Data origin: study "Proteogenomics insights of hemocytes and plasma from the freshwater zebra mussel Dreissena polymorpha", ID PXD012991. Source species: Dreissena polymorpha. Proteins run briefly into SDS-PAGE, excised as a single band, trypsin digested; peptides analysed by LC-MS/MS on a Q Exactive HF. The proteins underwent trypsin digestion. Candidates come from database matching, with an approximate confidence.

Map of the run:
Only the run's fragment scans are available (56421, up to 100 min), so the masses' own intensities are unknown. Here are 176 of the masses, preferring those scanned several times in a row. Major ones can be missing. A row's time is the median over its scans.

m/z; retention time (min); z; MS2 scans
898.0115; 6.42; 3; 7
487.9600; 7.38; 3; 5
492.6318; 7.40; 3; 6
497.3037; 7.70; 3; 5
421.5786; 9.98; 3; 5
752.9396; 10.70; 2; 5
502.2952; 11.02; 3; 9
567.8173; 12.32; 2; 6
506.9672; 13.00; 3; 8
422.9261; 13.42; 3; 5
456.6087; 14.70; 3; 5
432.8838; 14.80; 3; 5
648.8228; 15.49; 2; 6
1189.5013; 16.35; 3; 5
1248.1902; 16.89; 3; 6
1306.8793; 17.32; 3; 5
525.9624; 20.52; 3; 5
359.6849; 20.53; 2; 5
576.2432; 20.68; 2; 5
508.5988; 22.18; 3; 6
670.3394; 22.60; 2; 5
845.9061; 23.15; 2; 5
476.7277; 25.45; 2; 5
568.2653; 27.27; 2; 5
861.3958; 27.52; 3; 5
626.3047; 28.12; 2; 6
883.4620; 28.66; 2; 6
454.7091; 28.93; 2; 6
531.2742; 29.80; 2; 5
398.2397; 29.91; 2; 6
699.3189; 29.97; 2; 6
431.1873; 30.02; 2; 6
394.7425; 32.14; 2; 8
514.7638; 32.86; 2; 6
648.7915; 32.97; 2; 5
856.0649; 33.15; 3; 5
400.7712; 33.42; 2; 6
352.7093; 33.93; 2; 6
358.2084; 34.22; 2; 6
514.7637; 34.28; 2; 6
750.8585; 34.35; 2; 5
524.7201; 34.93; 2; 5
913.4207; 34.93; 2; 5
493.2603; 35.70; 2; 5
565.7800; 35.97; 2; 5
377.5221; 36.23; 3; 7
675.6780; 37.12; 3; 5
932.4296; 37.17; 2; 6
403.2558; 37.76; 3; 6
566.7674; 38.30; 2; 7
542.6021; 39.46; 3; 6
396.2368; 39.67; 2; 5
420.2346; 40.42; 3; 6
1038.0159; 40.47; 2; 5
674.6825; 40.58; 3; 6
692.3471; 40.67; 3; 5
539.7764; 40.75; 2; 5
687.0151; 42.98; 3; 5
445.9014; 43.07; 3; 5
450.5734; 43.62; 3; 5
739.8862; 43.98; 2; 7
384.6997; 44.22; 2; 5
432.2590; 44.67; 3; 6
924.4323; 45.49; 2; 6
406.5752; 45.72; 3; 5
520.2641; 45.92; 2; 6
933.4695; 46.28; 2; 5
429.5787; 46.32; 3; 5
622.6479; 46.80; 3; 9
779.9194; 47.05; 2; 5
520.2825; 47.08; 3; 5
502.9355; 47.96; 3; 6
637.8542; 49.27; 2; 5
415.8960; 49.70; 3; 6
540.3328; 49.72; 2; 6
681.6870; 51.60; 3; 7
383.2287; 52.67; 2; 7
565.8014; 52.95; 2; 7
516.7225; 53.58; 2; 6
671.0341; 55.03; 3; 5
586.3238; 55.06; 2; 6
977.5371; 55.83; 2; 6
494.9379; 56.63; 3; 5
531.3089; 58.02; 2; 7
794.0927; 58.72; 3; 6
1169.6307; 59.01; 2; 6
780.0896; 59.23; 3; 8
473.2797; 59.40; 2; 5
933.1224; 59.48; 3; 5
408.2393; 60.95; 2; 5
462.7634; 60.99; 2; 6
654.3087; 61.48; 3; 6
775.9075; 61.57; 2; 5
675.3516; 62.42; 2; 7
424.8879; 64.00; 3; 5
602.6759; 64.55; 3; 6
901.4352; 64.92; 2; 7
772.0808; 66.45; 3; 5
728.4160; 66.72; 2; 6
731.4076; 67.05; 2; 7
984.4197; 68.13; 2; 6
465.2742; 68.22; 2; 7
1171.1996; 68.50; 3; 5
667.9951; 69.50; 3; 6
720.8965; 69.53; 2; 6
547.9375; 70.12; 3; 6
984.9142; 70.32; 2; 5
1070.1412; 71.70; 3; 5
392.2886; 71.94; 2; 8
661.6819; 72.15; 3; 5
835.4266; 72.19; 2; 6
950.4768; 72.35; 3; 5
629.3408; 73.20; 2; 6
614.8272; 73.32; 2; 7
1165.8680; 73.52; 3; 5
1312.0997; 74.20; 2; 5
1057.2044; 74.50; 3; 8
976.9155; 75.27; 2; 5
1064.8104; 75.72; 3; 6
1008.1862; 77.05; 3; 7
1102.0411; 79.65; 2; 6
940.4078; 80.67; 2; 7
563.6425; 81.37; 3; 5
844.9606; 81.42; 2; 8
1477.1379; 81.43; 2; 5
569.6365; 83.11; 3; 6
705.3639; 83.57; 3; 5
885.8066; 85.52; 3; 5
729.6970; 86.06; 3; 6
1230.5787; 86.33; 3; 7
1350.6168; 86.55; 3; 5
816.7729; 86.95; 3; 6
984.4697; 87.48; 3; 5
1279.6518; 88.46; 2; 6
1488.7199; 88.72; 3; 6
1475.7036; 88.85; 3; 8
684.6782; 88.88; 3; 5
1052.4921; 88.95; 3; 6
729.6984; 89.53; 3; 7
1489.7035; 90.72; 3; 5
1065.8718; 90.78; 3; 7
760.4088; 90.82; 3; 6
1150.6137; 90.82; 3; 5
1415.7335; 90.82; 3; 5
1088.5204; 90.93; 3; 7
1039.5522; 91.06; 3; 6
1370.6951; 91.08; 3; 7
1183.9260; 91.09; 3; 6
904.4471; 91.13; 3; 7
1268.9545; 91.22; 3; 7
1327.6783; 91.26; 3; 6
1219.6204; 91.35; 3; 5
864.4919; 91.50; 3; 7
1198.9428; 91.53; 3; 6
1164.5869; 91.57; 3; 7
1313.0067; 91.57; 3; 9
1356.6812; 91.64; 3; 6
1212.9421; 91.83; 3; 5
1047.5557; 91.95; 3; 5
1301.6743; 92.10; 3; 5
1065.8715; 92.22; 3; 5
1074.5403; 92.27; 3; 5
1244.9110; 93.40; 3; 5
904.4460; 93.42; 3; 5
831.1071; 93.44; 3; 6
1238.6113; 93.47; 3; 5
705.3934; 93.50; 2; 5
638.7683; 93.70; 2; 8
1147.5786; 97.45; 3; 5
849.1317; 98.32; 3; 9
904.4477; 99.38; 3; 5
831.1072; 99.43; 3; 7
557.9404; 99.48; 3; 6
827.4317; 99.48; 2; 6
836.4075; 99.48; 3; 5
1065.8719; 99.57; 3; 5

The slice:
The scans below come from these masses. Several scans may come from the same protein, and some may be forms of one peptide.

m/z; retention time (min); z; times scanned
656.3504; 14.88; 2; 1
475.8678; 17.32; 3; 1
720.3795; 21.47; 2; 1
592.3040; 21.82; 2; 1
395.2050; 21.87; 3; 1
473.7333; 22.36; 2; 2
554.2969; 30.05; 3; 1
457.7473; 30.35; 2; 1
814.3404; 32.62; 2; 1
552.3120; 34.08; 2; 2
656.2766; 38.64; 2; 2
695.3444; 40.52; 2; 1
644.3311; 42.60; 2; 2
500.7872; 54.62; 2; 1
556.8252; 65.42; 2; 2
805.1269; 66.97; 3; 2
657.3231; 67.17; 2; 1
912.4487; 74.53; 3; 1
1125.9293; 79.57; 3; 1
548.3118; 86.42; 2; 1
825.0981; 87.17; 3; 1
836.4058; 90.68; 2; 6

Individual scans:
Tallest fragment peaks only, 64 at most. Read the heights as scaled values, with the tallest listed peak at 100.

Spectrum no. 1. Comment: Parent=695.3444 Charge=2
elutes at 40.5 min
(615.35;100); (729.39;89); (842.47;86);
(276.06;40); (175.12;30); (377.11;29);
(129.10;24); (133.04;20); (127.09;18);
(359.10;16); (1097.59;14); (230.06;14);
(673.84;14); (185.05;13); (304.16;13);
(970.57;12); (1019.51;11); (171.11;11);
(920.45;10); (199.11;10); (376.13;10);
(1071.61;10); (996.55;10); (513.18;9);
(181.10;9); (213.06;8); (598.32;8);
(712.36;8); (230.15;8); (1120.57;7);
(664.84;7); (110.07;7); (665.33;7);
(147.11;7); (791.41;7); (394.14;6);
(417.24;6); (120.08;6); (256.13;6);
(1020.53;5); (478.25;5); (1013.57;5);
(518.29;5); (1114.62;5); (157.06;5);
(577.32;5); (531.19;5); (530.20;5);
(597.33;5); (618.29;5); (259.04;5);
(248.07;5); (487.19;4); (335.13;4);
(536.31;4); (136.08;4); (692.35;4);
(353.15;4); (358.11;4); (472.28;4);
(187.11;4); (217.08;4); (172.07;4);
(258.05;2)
Call: C(cam)DTK(carb)LNPTIER, probability 90%
Fragment ions:
* 133.04 = a1
* 171.11 = internal-PT-CO
* 175.12 = y1
* 181.10 = internal-PT-H2O
* 199.11 = internal-PT
* 217.08 = internal-DT
* 248.07 = a2
* 258.05 = b2-H2O
* 276.06 = b2
* 304.16 = y2
* 359.10 = b3-H2O
* 377.11 = b3
* 417.24 = y3
* 518.29 = y4
* 530.20 = b4-H2O
* 531.19 = b4-NH3
* 597.33 = y5-H2O
* 598.32 = y5-NH3
* 615.35 = y5
* 712.36 = y6-NH3
* 729.39 = y6
* 842.47 = y7
* 996.55 = y8-NH3
* 1013.57 = y8
* 1097.59 = y9-NH3
* 1114.62 = y9

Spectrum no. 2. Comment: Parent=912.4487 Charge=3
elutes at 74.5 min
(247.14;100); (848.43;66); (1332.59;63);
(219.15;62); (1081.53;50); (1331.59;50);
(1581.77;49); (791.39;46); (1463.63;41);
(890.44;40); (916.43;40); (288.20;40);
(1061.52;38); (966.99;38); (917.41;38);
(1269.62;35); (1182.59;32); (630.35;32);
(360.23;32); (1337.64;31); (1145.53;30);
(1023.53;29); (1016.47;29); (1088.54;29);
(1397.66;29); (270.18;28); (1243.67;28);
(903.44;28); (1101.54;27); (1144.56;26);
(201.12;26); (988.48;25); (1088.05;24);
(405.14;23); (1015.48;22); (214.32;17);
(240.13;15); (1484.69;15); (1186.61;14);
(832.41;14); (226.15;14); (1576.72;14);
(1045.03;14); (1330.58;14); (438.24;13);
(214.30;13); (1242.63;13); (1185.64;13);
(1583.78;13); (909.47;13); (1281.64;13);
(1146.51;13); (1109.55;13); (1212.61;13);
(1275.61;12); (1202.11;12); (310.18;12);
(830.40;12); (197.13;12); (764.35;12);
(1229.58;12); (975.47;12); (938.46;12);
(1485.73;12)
Call: unknown

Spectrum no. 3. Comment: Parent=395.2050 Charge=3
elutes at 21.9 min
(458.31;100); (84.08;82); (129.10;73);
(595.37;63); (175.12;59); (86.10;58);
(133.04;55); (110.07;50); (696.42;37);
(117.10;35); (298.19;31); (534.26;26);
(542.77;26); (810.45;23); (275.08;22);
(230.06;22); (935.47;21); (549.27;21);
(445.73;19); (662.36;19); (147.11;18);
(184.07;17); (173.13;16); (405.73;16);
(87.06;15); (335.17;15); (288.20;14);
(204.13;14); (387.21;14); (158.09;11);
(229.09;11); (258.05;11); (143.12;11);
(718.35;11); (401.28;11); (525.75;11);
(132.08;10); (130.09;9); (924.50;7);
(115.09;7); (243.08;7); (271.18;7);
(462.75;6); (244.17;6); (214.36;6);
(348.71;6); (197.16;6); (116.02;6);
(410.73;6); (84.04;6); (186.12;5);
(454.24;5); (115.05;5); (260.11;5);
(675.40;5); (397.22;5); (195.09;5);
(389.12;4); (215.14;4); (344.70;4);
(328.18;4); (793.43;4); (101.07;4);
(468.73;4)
Call: VC(cam)NNTHGLIR, probability 99%
Fragment ions:
* 86.10 = immonium L/I
* 87.06 = immonium N
* 110.07 = immonium H
* 133.04 = immonium C(cam)
* 158.09 = y1-NH3
* 175.12 = y1
* 195.09 = internal-HG
* 229.09 = internal-NN
* 260.11 = b2
* 271.18 = y2-NH3
* 275.08 = internal-C(cam)N
* 288.20 = y2
* 298.19 = y5++
* 348.71 = y6++
* 389.12 = internal-C(cam)NN
* 397.22 = y7-NH3++
* 401.28 = y3
* 405.73 = y7++
* 454.24 = y8-NH3++
* 458.31 = y4
* 462.75 = y8++
* 534.26 = y9-NH3++
* 542.77 = y9++
* 595.37 = y5
* 696.42 = y6
* 793.43 = y7-NH3
* 810.45 = y7
* 924.50 = y8

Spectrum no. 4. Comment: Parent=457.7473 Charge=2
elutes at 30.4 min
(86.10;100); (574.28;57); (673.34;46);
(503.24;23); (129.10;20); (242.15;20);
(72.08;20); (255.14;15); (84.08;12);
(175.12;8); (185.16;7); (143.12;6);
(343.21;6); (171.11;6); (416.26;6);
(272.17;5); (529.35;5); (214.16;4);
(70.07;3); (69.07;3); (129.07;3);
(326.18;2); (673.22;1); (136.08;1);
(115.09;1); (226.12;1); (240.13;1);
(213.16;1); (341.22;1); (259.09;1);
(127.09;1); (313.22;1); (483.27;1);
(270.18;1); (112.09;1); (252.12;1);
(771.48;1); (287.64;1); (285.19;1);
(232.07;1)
Call: AGIVAC(cam)APR, probability 99%
Fragment ions:
* 70.07 = immonium P
* 72.08 = immonium V
* 86.10 = immonium L/I
* 112.09 = immonium R-NH3
* 129.07 = b2
* 143.12 = internal-GI-CO
* 171.11 = internal-GI
* 175.12 = y1
* 185.16 = internal-IV-CO
* 213.16 = internal-IV
* 214.16 = a3
* 232.07 = internal-AC(cam)
* 242.15 = b3
* 252.12 = y4++
* 255.14 = y2-NH3
* 270.18 = internal-GIV
* 272.17 = y2
* 287.64 = y5++
* 313.22 = a4
* 326.18 = y3-NH3
* 341.22 = b4
* 343.21 = y3
* 503.24 = y4
* 574.28 = y5
* 673.34 = y6

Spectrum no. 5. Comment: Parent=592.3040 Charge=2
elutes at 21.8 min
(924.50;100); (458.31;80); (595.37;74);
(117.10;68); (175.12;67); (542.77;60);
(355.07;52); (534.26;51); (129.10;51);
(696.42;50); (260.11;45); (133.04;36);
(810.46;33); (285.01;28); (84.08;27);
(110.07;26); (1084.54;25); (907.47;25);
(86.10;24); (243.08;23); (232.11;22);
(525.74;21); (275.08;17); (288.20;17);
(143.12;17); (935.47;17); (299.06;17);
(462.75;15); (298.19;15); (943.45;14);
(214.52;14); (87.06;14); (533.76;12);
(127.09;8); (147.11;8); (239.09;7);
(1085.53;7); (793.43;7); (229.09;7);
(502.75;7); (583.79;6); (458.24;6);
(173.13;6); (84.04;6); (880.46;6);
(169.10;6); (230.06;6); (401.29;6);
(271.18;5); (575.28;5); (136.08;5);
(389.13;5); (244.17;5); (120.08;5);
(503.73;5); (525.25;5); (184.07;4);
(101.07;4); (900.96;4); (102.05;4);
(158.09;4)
The same neutral mass as scan 3, in a different charge state and at about the same time. Recurring here: scan 3's y4, y5, y5++, y6, y7, y8, y8++ and y9++.
Call: VC(cam)NNTHGLIR, probability 99%
Fragment ions:
* 86.10 = immonium L/I
* 87.06 = immonium N
* 110.07 = immonium H
* 133.04 = immonium C(cam)
* 158.09 = y1-NH3
* 175.12 = y1
* 229.09 = internal-NN
* 232.11 = a2
* 260.11 = b2
* 271.18 = y2-NH3
* 275.08 = internal-C(cam)N
* 288.20 = y2
* 298.19 = y5++
* 389.13 = internal-C(cam)NN
* 401.29 = y3
* 458.31 = y4
* 462.75 = y8++
* 533.76 = y9-H2O++
* 534.26 = y9-NH3++
* 542.77 = y9++
* 583.79 = p-NH3++
* 595.37 = y5
* 696.42 = y6
* 793.43 = y7-NH3
* 810.46 = y7
* 907.47 = y8-NH3
* 924.50 = y8

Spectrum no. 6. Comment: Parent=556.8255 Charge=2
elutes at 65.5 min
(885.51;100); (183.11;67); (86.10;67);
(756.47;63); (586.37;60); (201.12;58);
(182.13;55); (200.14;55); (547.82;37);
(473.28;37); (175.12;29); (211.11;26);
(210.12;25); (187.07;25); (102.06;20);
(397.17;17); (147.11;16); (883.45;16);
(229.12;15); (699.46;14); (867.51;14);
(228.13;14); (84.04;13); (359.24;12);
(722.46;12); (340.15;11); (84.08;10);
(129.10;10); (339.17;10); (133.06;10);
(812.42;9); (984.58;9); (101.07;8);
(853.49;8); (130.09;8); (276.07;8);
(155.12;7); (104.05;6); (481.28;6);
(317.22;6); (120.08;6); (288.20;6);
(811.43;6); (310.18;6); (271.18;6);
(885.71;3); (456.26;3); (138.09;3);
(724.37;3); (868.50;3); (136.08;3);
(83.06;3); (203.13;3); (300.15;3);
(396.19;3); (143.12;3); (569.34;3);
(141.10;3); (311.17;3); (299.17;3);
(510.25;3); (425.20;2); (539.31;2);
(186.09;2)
Call: QVEGLLNALR, probability 99%
Fragment ions:
* 84.04 = immonium E-H2O
* 86.10 = immonium L/I
* 101.07 = a1
* 102.06 = immonium E
* 175.12 = y1
* 186.09 = internal-NA
* 187.07 = internal-EG
* 200.14 = a2
* 201.12 = internal-VE-CO
* 210.12 = b2-H2O
* 211.11 = b2-NH3
* 228.13 = b2
* 229.12 = internal-VE
* 271.18 = y2-NH3
* 288.20 = y2
* 299.17 = internal-LNA
* 339.17 = b3-H2O
* 340.15 = b3-NH3
* 359.24 = y3
* 396.19 = b4-H2O
* 397.17 = b4-NH3
* 456.26 = y4-NH3
* 473.28 = y4
* 510.25 = b5-NH3
* 547.82 = p-H2O++
* 569.34 = y5-NH3
* 586.37 = y5
* 699.46 = y6
* 756.47 = y7
* 867.51 = y8-H2O
* 885.51 = y8
* 984.58 = y9

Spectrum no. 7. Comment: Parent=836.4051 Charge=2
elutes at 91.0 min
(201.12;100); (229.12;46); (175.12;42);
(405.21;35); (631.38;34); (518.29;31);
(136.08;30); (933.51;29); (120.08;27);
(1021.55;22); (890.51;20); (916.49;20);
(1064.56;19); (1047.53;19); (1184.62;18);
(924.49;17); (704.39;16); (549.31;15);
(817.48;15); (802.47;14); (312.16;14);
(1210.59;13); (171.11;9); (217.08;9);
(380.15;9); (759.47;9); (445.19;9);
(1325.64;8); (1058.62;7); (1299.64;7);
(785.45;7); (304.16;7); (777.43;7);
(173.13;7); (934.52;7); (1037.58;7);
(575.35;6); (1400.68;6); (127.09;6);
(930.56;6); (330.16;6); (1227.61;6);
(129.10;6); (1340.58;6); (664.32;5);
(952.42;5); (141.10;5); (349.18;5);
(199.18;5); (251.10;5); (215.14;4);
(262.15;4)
Call: unidentified

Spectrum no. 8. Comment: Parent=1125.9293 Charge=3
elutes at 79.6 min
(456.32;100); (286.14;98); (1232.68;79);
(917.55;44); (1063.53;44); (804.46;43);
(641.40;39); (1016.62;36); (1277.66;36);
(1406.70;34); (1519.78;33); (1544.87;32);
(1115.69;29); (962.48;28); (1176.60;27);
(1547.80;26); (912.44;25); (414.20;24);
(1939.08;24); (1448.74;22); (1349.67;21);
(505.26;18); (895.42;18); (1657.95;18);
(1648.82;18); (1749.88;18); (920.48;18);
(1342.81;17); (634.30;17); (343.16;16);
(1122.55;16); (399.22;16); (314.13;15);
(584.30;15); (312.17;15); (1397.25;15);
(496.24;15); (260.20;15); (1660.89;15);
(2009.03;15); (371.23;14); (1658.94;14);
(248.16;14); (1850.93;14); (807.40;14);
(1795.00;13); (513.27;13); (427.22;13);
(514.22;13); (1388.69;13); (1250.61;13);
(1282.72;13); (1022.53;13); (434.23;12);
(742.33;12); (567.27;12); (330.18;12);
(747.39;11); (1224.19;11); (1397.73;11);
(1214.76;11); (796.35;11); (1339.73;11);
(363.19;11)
Call: AVDLNADNVPDTIVGSHLSDQVVVLYGQPVIK, probability 99%
Fragment ions:
* 260.20 = y2
* 286.14 = b3
* 314.13 = internal-PDT
* 343.16 = internal-DLN
* 371.23 = a4
* 399.22 = b4
* 414.20 = internal-DLNA
* 427.22 = internal-PDTI
* 456.32 = y4
* 496.24 = b5-NH3
* 513.27 = b5
* 584.30 = b6
* 641.40 = y6
* 796.35 = b8-NH3
* 804.46 = y7
* 895.42 = b9-NH3
* 912.44 = b9
* 917.55 = y8
* 1016.62 = y9
* 1115.69 = y10
* 1122.55 = b22-NH3++
* 1214.76 = y11
* 1232.68 = y23++
* 1277.66 = b25-H2O++
* 1342.81 = y12
* 1544.87 = y14
* 1657.95 = y15
* 1795.00 = y16
* 1939.08 = y18

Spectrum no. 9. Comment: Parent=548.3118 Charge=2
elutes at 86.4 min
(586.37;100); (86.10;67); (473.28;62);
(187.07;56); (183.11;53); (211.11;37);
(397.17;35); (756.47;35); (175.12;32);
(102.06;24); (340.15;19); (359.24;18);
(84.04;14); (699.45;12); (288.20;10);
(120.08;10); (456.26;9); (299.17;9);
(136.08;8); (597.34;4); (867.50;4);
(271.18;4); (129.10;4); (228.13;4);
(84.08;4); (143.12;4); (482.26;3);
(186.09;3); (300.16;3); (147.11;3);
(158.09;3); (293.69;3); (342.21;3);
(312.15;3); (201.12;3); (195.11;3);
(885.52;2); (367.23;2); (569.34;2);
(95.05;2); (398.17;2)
Against scan 6, this peptide measures about 17.03 Da lighter. The peaks in common include that scan's y1, y2, y3, y4, y5, y6, y7 and y8. Shifted by that mass: that scan's b2 to 211.11.
Call: (pyro)-QVEGLLNALR, probability 99%
Fragment ions:
* 84.04 = a1
* 86.10 = immonium L/I
* 102.06 = immonium E
* 158.09 = y1-NH3
* 175.12 = y1
* 183.11 = a2
* 186.09 = internal-NA
* 187.07 = internal-EG
* 211.11 = b2
* 228.13 = internal-LN
* 271.18 = y2-NH3
* 288.20 = y2
* 293.69 = y5++
* 299.17 = internal-LNA
* 300.16 = internal-EGL
* 312.15 = a3
* 340.15 = b3
* 342.21 = y3-NH3
* 359.24 = y3
* 397.17 = b4
* 456.26 = y4-NH3
* 473.28 = y4
* 569.34 = y5-NH3
* 586.37 = y5
* 699.45 = y6
* 756.47 = y7
* 867.50 = y8-H2O
* 885.52 = y8

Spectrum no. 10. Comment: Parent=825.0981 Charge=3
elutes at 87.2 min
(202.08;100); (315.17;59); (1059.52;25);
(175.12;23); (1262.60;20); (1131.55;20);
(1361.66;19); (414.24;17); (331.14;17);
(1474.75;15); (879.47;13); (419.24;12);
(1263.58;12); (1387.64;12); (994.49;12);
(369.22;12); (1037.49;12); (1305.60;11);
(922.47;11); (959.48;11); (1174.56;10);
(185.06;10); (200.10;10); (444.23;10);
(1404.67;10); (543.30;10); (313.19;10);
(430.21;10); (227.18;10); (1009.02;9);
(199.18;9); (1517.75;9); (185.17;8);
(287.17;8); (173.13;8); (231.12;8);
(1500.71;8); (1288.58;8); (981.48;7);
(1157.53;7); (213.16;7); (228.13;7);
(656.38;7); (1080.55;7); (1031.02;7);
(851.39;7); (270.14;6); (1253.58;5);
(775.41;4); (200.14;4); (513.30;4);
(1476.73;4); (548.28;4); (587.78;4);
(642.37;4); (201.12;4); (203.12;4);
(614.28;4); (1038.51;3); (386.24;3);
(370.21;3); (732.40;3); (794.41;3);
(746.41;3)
Call: SNLVVMAQIIVMHDFGGISK(carb)DR, probability 85%
Fragment ions:
* 173.13 = internal-IS-CO
* 175.12 = y1
* 185.06 = b2-NH3
* 185.17 = internal-LV-CO
* 199.18 = internal-II-CO
* 200.10 = internal-AQ
* 200.14 = internal-NL-CO
* 201.12 = internal-IS
* 202.08 = b2
* 203.12 = internal-VM-CO
* 213.16 = internal-LV
* 227.18 = internal-II
* 228.13 = internal-NL
* 231.12 = internal-VM
* 287.17 = a3
* 313.19 = internal-AQI
* 315.17 = b3
* 331.14 = internal-MAQ
* 386.24 = a4
* 414.24 = b4
* 430.21 = internal-VMAQ
* 444.23 = y3-NH3
* 513.30 = b5
* 548.28 = y4
* 587.78 = y10++
* 775.41 = y7
* 922.47 = y8
* 1037.49 = y9
* 1157.53 = y10-NH3
* 1174.56 = y10
* 1288.58 = y11-NH3
* 1305.60 = y11
* 1387.64 = y12-NH3
* 1404.67 = y12
* 1500.71 = y13-NH3
* 1517.75 = y13

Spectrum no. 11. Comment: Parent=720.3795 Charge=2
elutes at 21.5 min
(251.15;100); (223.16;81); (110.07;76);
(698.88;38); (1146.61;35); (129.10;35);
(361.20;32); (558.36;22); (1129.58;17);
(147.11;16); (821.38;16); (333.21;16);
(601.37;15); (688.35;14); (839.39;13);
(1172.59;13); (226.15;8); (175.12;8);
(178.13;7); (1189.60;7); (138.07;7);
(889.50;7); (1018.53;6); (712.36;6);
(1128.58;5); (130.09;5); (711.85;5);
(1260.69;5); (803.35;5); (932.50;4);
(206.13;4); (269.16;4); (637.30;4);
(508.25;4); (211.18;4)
Call: HLQEETTPK(carb)SVK, probability 85%
Fragment ions:
* 110.07 = immonium H
* 129.10 = y1-H2O
* 130.09 = y1-NH3
* 147.11 = y1
* 223.16 = a2
* 251.15 = b2
* 269.16 = internal-PK(carb)
* 333.21 = y3
* 361.20 = b3-H2O
* 508.25 = b4
* 601.37 = y5
* 637.30 = b5
* 821.38 = b7-H2O
* 839.39 = b7
* 932.50 = y8
* 1172.59 = y10-NH3
* 1189.60 = y10

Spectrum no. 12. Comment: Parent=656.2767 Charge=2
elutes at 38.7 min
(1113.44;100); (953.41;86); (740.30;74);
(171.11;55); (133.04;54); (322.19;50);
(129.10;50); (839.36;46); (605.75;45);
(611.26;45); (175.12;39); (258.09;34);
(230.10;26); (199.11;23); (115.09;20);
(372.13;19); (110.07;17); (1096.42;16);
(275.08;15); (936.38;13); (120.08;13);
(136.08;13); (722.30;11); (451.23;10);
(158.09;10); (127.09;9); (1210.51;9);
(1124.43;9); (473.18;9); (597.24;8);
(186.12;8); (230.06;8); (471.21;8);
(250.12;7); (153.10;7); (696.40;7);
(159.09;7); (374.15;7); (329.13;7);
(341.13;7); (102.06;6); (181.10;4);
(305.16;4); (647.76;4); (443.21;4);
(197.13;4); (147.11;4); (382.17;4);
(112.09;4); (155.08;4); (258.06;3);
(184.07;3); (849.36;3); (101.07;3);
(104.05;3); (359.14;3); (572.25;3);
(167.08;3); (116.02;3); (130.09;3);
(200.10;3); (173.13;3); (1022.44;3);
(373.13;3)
Call: TPC(cam)NVEC(cam)EFR, probability 99%
Fragment ions:
* 102.06 = immonium E
* 112.09 = immonium R-NH3
* 120.08 = immonium F
* 133.04 = immonium C(cam)
* 158.09 = y1-NH3
* 171.11 = a2
* 175.12 = y1
* 181.10 = b2-H2O
* 199.11 = b2
* 230.10 = internal-PC(cam)-CO
* 258.09 = internal-PC(cam)
* 275.08 = internal-C(cam)N
* 305.16 = y2-NH3
* 322.19 = y2
* 341.13 = b3-H2O
* 359.14 = b3
* 372.13 = internal-PC(cam)N
* 374.15 = internal-C(cam)NV
* 451.23 = y3
* 473.18 = b4
* 572.25 = b5
* 597.24 = y9-NH3++
* 605.75 = y9++
* 611.26 = y4
* 647.76 = p-NH3++
* 722.30 = y5-H2O
* 740.30 = y5
* 936.38 = y7-NH3
* 953.41 = y7
* 1096.42 = y8-NH3
* 1113.44 = y8

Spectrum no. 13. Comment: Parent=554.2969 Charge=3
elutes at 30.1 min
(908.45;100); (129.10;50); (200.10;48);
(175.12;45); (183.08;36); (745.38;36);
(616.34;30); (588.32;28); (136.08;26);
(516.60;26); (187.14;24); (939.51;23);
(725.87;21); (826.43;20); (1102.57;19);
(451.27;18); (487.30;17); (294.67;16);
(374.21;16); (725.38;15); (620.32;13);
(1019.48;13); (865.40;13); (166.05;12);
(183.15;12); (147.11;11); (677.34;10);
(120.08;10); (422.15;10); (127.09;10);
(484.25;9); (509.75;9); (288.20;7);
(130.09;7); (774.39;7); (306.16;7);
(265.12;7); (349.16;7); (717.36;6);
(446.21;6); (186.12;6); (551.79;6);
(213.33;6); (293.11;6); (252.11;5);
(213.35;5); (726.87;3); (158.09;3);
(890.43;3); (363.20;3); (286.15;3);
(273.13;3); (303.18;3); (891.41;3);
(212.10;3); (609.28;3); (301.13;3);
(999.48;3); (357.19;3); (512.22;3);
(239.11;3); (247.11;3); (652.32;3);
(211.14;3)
Call: no reliable match

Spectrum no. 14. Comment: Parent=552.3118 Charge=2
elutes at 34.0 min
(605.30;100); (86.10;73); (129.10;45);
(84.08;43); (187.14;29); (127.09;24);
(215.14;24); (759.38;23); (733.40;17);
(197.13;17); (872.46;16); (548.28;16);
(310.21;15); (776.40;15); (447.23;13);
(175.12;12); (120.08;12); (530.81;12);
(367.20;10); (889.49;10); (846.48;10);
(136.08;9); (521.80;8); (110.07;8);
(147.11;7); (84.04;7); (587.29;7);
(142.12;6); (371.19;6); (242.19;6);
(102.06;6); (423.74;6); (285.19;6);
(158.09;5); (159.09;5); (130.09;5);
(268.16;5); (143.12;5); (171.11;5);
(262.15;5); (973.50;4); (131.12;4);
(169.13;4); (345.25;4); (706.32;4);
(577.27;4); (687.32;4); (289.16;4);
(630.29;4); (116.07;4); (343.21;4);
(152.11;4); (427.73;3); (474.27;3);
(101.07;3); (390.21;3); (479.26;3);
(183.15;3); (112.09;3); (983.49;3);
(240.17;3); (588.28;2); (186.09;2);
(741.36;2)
Call: unknown

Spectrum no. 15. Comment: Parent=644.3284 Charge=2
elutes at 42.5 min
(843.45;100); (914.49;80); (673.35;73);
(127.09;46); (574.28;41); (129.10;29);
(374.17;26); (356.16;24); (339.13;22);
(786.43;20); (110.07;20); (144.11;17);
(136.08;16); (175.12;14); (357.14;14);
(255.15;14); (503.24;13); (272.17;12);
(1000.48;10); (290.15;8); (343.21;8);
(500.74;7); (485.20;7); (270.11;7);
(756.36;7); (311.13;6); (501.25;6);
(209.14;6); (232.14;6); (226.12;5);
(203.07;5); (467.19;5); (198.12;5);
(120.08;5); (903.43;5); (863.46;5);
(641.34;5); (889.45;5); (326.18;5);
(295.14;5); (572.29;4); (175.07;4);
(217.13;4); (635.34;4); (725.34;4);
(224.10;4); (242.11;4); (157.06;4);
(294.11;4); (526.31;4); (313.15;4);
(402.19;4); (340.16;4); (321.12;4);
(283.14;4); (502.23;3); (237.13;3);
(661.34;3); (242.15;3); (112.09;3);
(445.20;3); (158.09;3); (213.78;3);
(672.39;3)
Compared with scan 4, this peptide measures about 373.16 Da heavier. Shared peaks include that scan's y1, y2, y3, y4, y5 and y6.
Call: DSK(carb)AGIVAC(cam)APR, probability 90%
Fragment ions:
* 112.09 = immonium R-NH3
* 158.09 = y1-NH3
* 175.07 = a2
* 175.12 = y1
* 203.07 = b2
* 242.15 = internal-AGI
* 255.15 = y2-NH3
* 272.17 = y2
* 326.18 = y3-NH3
* 343.21 = y3
* 356.16 = b3-H2O
* 357.14 = b3-NH3
* 374.17 = b3
* 445.20 = b4
* 485.20 = b5-NH3
* 503.24 = y4
* 574.28 = y5
* 673.35 = y6
* 786.43 = y7
* 843.45 = y8
* 914.49 = y9

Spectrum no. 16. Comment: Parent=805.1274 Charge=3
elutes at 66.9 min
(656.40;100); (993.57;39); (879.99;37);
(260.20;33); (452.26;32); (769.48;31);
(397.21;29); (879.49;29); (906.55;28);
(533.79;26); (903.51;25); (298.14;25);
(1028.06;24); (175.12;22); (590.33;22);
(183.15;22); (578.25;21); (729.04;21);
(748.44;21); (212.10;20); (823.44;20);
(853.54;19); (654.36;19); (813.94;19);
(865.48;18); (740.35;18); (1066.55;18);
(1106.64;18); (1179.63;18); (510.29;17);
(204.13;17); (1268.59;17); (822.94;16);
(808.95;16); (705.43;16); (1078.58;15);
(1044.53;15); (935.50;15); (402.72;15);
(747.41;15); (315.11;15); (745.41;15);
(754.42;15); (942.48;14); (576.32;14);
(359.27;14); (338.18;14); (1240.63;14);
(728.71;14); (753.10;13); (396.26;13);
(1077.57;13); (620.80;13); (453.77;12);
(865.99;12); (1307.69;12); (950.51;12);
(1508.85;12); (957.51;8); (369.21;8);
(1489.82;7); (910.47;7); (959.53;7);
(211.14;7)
Call: unidentified

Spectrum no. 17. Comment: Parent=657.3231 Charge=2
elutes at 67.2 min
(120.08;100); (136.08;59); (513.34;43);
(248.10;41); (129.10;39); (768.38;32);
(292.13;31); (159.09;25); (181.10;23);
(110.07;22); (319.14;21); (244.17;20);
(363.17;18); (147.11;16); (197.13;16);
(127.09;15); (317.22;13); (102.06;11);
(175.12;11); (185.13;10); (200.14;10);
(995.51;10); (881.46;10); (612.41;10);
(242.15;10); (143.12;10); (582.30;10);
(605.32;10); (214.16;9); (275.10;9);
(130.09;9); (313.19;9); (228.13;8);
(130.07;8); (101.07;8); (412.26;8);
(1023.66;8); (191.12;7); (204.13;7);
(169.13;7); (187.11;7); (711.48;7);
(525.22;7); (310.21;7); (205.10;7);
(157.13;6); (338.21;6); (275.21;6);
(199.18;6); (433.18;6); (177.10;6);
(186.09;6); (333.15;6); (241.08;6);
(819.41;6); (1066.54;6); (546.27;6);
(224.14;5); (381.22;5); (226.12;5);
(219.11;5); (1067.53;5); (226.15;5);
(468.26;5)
Call: (carb)-GFANIWNSHPK, probability 85%
Fragment ions:
* 110.07 = immonium H
* 120.08 = immonium F
* 129.10 = y1-H2O
* 130.09 = y1-NH3
* 147.11 = y1
* 159.09 = immonium W
* 226.15 = y2-H2O
* 244.17 = y2
* 248.10 = b2
* 319.14 = b3
* 333.15 = internal-FAN
* 381.22 = y3
* 433.18 = b4
* 468.26 = y4
* 525.22 = internal-WNSH
* 546.27 = b5
* 582.30 = y5
* 768.38 = y6
* 881.46 = y7
* 995.51 = y8
* 1066.54 = y9

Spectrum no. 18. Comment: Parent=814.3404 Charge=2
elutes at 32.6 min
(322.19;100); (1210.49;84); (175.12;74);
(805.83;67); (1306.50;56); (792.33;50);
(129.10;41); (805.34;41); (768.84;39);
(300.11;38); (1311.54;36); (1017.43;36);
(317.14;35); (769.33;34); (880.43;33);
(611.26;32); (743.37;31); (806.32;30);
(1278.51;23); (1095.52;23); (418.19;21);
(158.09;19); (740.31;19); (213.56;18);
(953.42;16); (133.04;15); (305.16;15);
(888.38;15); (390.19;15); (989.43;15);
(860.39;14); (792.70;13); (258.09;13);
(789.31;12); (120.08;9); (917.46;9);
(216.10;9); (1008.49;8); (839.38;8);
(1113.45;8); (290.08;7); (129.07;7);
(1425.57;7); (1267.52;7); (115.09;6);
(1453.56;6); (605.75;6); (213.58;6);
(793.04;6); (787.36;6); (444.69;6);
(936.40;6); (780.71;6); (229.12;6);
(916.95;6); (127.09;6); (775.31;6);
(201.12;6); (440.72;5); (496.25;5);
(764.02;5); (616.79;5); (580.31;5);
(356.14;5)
Relative to scan 12, the neutral mass is about 316.13 Da heavier. The peaks in common include that scan's y1, y2, y4, y5, y7, y8 and y9++. Moved by the same mass: that scan's b4 to 789.31 (b6 here), b5 to 888.38 (b7 here).
Call: C(cam)RTPC(cam)NVEC(cam)EFR, probability 99%
Fragment ions:
* 120.08 = immonium F
* 133.04 = a1
* 158.09 = y1-NH3
* 175.12 = y1
* 201.12 = internal-VE-CO
* 229.12 = internal-VE
* 258.09 = internal-PC(cam)
* 290.08 = internal-EC(cam)
* 300.11 = b2-NH3
* 305.16 = y2-NH3
* 317.14 = b2
* 322.19 = y2
* 390.19 = a3
* 418.19 = b3
* 444.69 = b7++
* 605.75 = y9++
* 611.26 = y4
* 740.31 = y5
* 789.31 = b6
* 805.34 = p-H2O++
* 805.83 = p-NH3++
* 839.38 = y6
* 860.39 = a7
* 888.38 = b7
* 936.40 = y7-NH3
* 953.42 = y7
* 989.43 = a8
* 1017.43 = b8
* 1113.45 = y8
* 1210.49 = y9
* 1278.51 = a10
* 1306.50 = b10
* 1311.54 = y10
* 1425.57 = a11
* 1453.56 = b11

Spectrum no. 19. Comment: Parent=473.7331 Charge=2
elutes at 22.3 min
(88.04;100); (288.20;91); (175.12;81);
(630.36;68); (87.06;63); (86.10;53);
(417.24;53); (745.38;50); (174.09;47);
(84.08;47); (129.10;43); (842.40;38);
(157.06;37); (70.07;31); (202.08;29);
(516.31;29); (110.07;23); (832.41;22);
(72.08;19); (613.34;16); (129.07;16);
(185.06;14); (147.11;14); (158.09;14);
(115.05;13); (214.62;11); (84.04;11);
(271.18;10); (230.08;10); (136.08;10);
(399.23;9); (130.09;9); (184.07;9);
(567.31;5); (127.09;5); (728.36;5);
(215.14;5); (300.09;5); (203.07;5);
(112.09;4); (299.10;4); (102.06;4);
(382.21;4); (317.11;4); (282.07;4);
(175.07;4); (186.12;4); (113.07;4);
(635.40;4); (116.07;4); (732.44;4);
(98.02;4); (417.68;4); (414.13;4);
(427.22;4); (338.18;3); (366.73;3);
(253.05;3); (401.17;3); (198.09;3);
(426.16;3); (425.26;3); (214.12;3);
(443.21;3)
Call: NSDNVEIR, probability 99%
Fragment ions:
* 72.08 = immonium V
* 84.04 = immonium E-H2O
* 86.10 = immonium L/I
* 87.06 = a1
* 88.04 = immonium D
* 102.06 = immonium E
* 112.09 = immonium R-NH3
* 158.09 = y1-NH3
* 174.09 = a2
* 175.07 = internal-SD-CO
* 175.12 = y1
* 184.07 = b2-H2O
* 185.06 = b2-NH3
* 186.12 = internal-NV-CO
* 202.08 = b2
* 203.07 = internal-SD
* 214.12 = internal-NV
* 230.08 = internal-DN
* 271.18 = y2-NH3
* 288.20 = y2
* 299.10 = b3-H2O
* 300.09 = b3-NH3
* 317.11 = b3
* 399.23 = y3-H2O
* 414.13 = b4-NH3
* 417.24 = y3
* 516.31 = y4
* 630.36 = y5
* 728.36 = y6-NH3
* 745.38 = y6
* 832.41 = y7

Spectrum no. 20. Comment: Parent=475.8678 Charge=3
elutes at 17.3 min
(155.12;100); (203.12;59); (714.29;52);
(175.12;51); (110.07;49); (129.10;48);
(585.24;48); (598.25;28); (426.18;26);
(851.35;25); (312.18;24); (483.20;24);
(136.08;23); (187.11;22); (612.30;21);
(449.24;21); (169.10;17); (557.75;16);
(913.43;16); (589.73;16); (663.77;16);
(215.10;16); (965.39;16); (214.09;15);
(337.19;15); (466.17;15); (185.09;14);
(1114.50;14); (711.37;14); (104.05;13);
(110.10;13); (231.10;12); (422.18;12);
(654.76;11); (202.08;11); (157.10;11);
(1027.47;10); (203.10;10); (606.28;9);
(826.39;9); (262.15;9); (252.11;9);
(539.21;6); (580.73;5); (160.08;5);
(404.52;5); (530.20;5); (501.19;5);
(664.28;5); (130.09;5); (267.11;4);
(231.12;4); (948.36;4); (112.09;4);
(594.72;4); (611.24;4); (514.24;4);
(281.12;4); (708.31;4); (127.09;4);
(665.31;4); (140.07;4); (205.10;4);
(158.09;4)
Call: VMTENHEYC(cam)SR, probability 99%
Fragment ions:
* 104.05 = immonium M
* 110.07 = immonium H
* 112.09 = immonium R-NH3
* 136.08 = immonium Y
* 158.09 = y1-NH3
* 175.12 = y1
* 203.10 = internal-TE-CO
* 203.12 = a2
* 231.10 = internal-TE
* 231.12 = b2
* 252.11 = internal-NH
* 262.15 = y2
* 267.11 = internal-HE
* 422.18 = y3
* 426.18 = y6++
* 483.20 = y7++
* 539.21 = y8-NH3++
* 585.24 = y4
* 589.73 = y9-NH3++
* 598.25 = y9++
* 654.76 = y10-H2O++
* 663.77 = y10++
* 714.29 = y5
* 851.35 = y6
* 948.36 = y7-NH3
* 965.39 = y7
Apparently also in the isolation window: VDPSNSDVYHHR/3 at m/z 475.89, with b2 215.10, y2 312.18, y3 449.24, y4 612.30, y5 711.37, y6 826.39, y7 913.43, y8 1027.47, y9 1114.50

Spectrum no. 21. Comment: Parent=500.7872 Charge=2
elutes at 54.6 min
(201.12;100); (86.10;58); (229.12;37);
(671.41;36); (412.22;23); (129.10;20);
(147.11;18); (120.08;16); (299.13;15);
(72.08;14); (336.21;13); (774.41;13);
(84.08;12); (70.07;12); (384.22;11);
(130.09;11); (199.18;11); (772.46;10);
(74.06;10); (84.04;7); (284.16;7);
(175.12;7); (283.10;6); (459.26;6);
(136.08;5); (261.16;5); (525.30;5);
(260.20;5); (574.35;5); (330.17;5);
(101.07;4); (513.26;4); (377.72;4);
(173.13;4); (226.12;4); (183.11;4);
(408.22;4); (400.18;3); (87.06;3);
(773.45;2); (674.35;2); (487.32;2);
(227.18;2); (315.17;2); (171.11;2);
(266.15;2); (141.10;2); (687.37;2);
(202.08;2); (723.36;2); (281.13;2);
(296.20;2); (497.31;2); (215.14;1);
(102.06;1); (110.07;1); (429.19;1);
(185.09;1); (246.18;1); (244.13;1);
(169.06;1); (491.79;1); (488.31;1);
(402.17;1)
Call: DLTPSNIIK, probability 99%
Fragment ions:
* 70.07 = immonium P
* 74.06 = immonium T
* 84.08 = immonium K-NH3
* 86.10 = immonium L/I
* 87.06 = immonium N
* 129.10 = y1-H2O
* 130.09 = y1-NH3
* 147.11 = y1
* 185.09 = internal-PS
* 199.18 = internal-II-CO
* 201.12 = a2
* 202.08 = internal-SN
* 215.14 = internal-LT
* 227.18 = internal-II
* 229.12 = b2
* 260.20 = y2
* 281.13 = internal-PSN-H2O
* 299.13 = internal-PSN
* 315.17 = internal-SNI
* 330.17 = b3
* 336.21 = y6++
* 377.72 = y7-H2O++
* 400.18 = internal-TPSN
* 412.22 = internal-PSNI
* 487.32 = y4
* 525.30 = internal-PSNII
* 574.35 = y5
* 671.41 = y6
* 772.46 = y7

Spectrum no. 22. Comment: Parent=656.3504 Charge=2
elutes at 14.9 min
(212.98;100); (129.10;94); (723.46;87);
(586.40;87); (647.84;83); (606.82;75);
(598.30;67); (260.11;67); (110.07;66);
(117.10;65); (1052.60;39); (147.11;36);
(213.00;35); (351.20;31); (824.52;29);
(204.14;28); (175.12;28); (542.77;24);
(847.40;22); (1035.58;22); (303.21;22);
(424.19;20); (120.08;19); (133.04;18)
Against scan 5, the neutral mass is about 128.09 Da heavier. Shared peaks include that scan's b2. Shifted by that mass: scan 5's y1 to 303.21 (y2 here), y4 to 586.40 (y5 here), y5 to 723.46 (y6 here), y6 to 824.52 (y7 here), y8 to 1052.60 (y9 here).
Call: VC(cam)NNTHGLIRK, probability 99%
Fragment ions:
* 110.07 = immonium H
* 129.10 = y1-H2O
* 133.04 = immonium C(cam)
* 147.11 = y1
* 260.11 = b2
* 303.21 = y2
* 586.40 = y5
* 598.30 = y10-NH3++
* 606.82 = y10++
* 647.84 = p-NH3++
* 723.46 = y6
* 824.52 = y7
* 1035.58 = y9-NH3
* 1052.60 = y9

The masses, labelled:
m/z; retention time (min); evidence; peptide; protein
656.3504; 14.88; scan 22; VC(cam)NNTHGLIRK; Small ribosomal subunit protein uS14 (A0A9D4KWK6)
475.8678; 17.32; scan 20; VMTENHEYC(cam)SR; CYRIA/CYRIB Rac1 binding domain-containing protein (A0A9D3Y9B9)
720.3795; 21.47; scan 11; HLQEETTPK(carb)SVK; CYRIA/CYRIB Rac1 binding domain-containing protein (A0A9D3Y9B9)
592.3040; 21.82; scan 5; VC(cam)NNTHGLIR; Small ribosomal subunit protein uS14 (A0A9D4KWK6)
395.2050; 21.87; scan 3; VC(cam)NNTHGLIR; Small ribosomal subunit protein uS14 (A0A9D4KWK6)
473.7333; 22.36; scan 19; NSDNVEIR; Integrin alpha-2 domain-containing protein (A0A9D4C2H5)
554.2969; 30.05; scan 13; no label; -
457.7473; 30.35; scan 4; AGIVAC(cam)APR; Integrin alpha-2 domain-containing protein (A0A9D4C2H5)
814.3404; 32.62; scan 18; C(cam)RTPC(cam)NVEC(cam)EFR; Integrin alpha-2 domain-containing protein (A0A9D4C2H5)
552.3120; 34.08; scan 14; no label; -
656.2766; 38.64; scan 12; TPC(cam)NVEC(cam)EFR; Integrin alpha-2 domain-containing protein (A0A9D4C2H5)
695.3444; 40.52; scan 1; C(cam)DTK(carb)LNPTIER; Integrin alpha-2 domain-containing protein (A0A9D4C2H5)
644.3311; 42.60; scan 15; DSK(carb)AGIVAC(cam)APR; Integrin alpha-2 domain-containing protein (A0A9D4C2H5)
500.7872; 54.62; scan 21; DLTPSNIIK; Integrin alpha-2 domain-containing protein (A0A9D4C2H5)
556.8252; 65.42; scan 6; QVEGLLNALR; CYRIA/CYRIB Rac1 binding domain-containing protein (A0A9D3Y9B9)
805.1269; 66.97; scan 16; no label; -
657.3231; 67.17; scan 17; (carb)-GFANIWNSHPK; Small ribosomal subunit protein uS14 (A0A9D4KWK6)
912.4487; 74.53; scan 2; no label; -
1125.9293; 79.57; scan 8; AVDLNADNVPDTIVGSHLSDQVVVLYGQPVIK; Integrin alpha-2 domain-containing protein (A0A9D4C2H5)
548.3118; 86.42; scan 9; (pyro)-QVEGLLNALR; CYRIA/CYRIB Rac1 binding domain-containing protein (A0A9D3Y9B9)
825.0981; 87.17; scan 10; SNLVVMAQIIVMHDFGGISK(carb)DR; Integrin alpha-2 domain-containing protein (A0A9D4C2H5)
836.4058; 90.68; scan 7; no label; -

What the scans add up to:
- Scans 1, 4, 8, 10, 12, 15, 18, 19 and 21: 9 peptides of Integrin alpha-2 domain-containing protein (DPMN_058602, A0A9D4C2H5). These scans cover residues 12-23, 45-53, 341-372, 388-395, 483-493, 757-768 and 824-845 of its 972 residues.
- Scans 3, 5, 17 and 22: 3 peptides of Small ribosomal subunit protein uS14 (DPMN_088642, A0A9D4KWK6). These scans cover residues 2-12 and 23-33 of its 56 residues.
- Scans 6, 9, 11 and 20: 3 peptides of CYRIA/CYRIB Rac1 binding domain-containing protein (DPMN_083434, A0A9D3Y9B9). These scans cover residues 237-247, 301-310 and 315-326 of its 330 residues.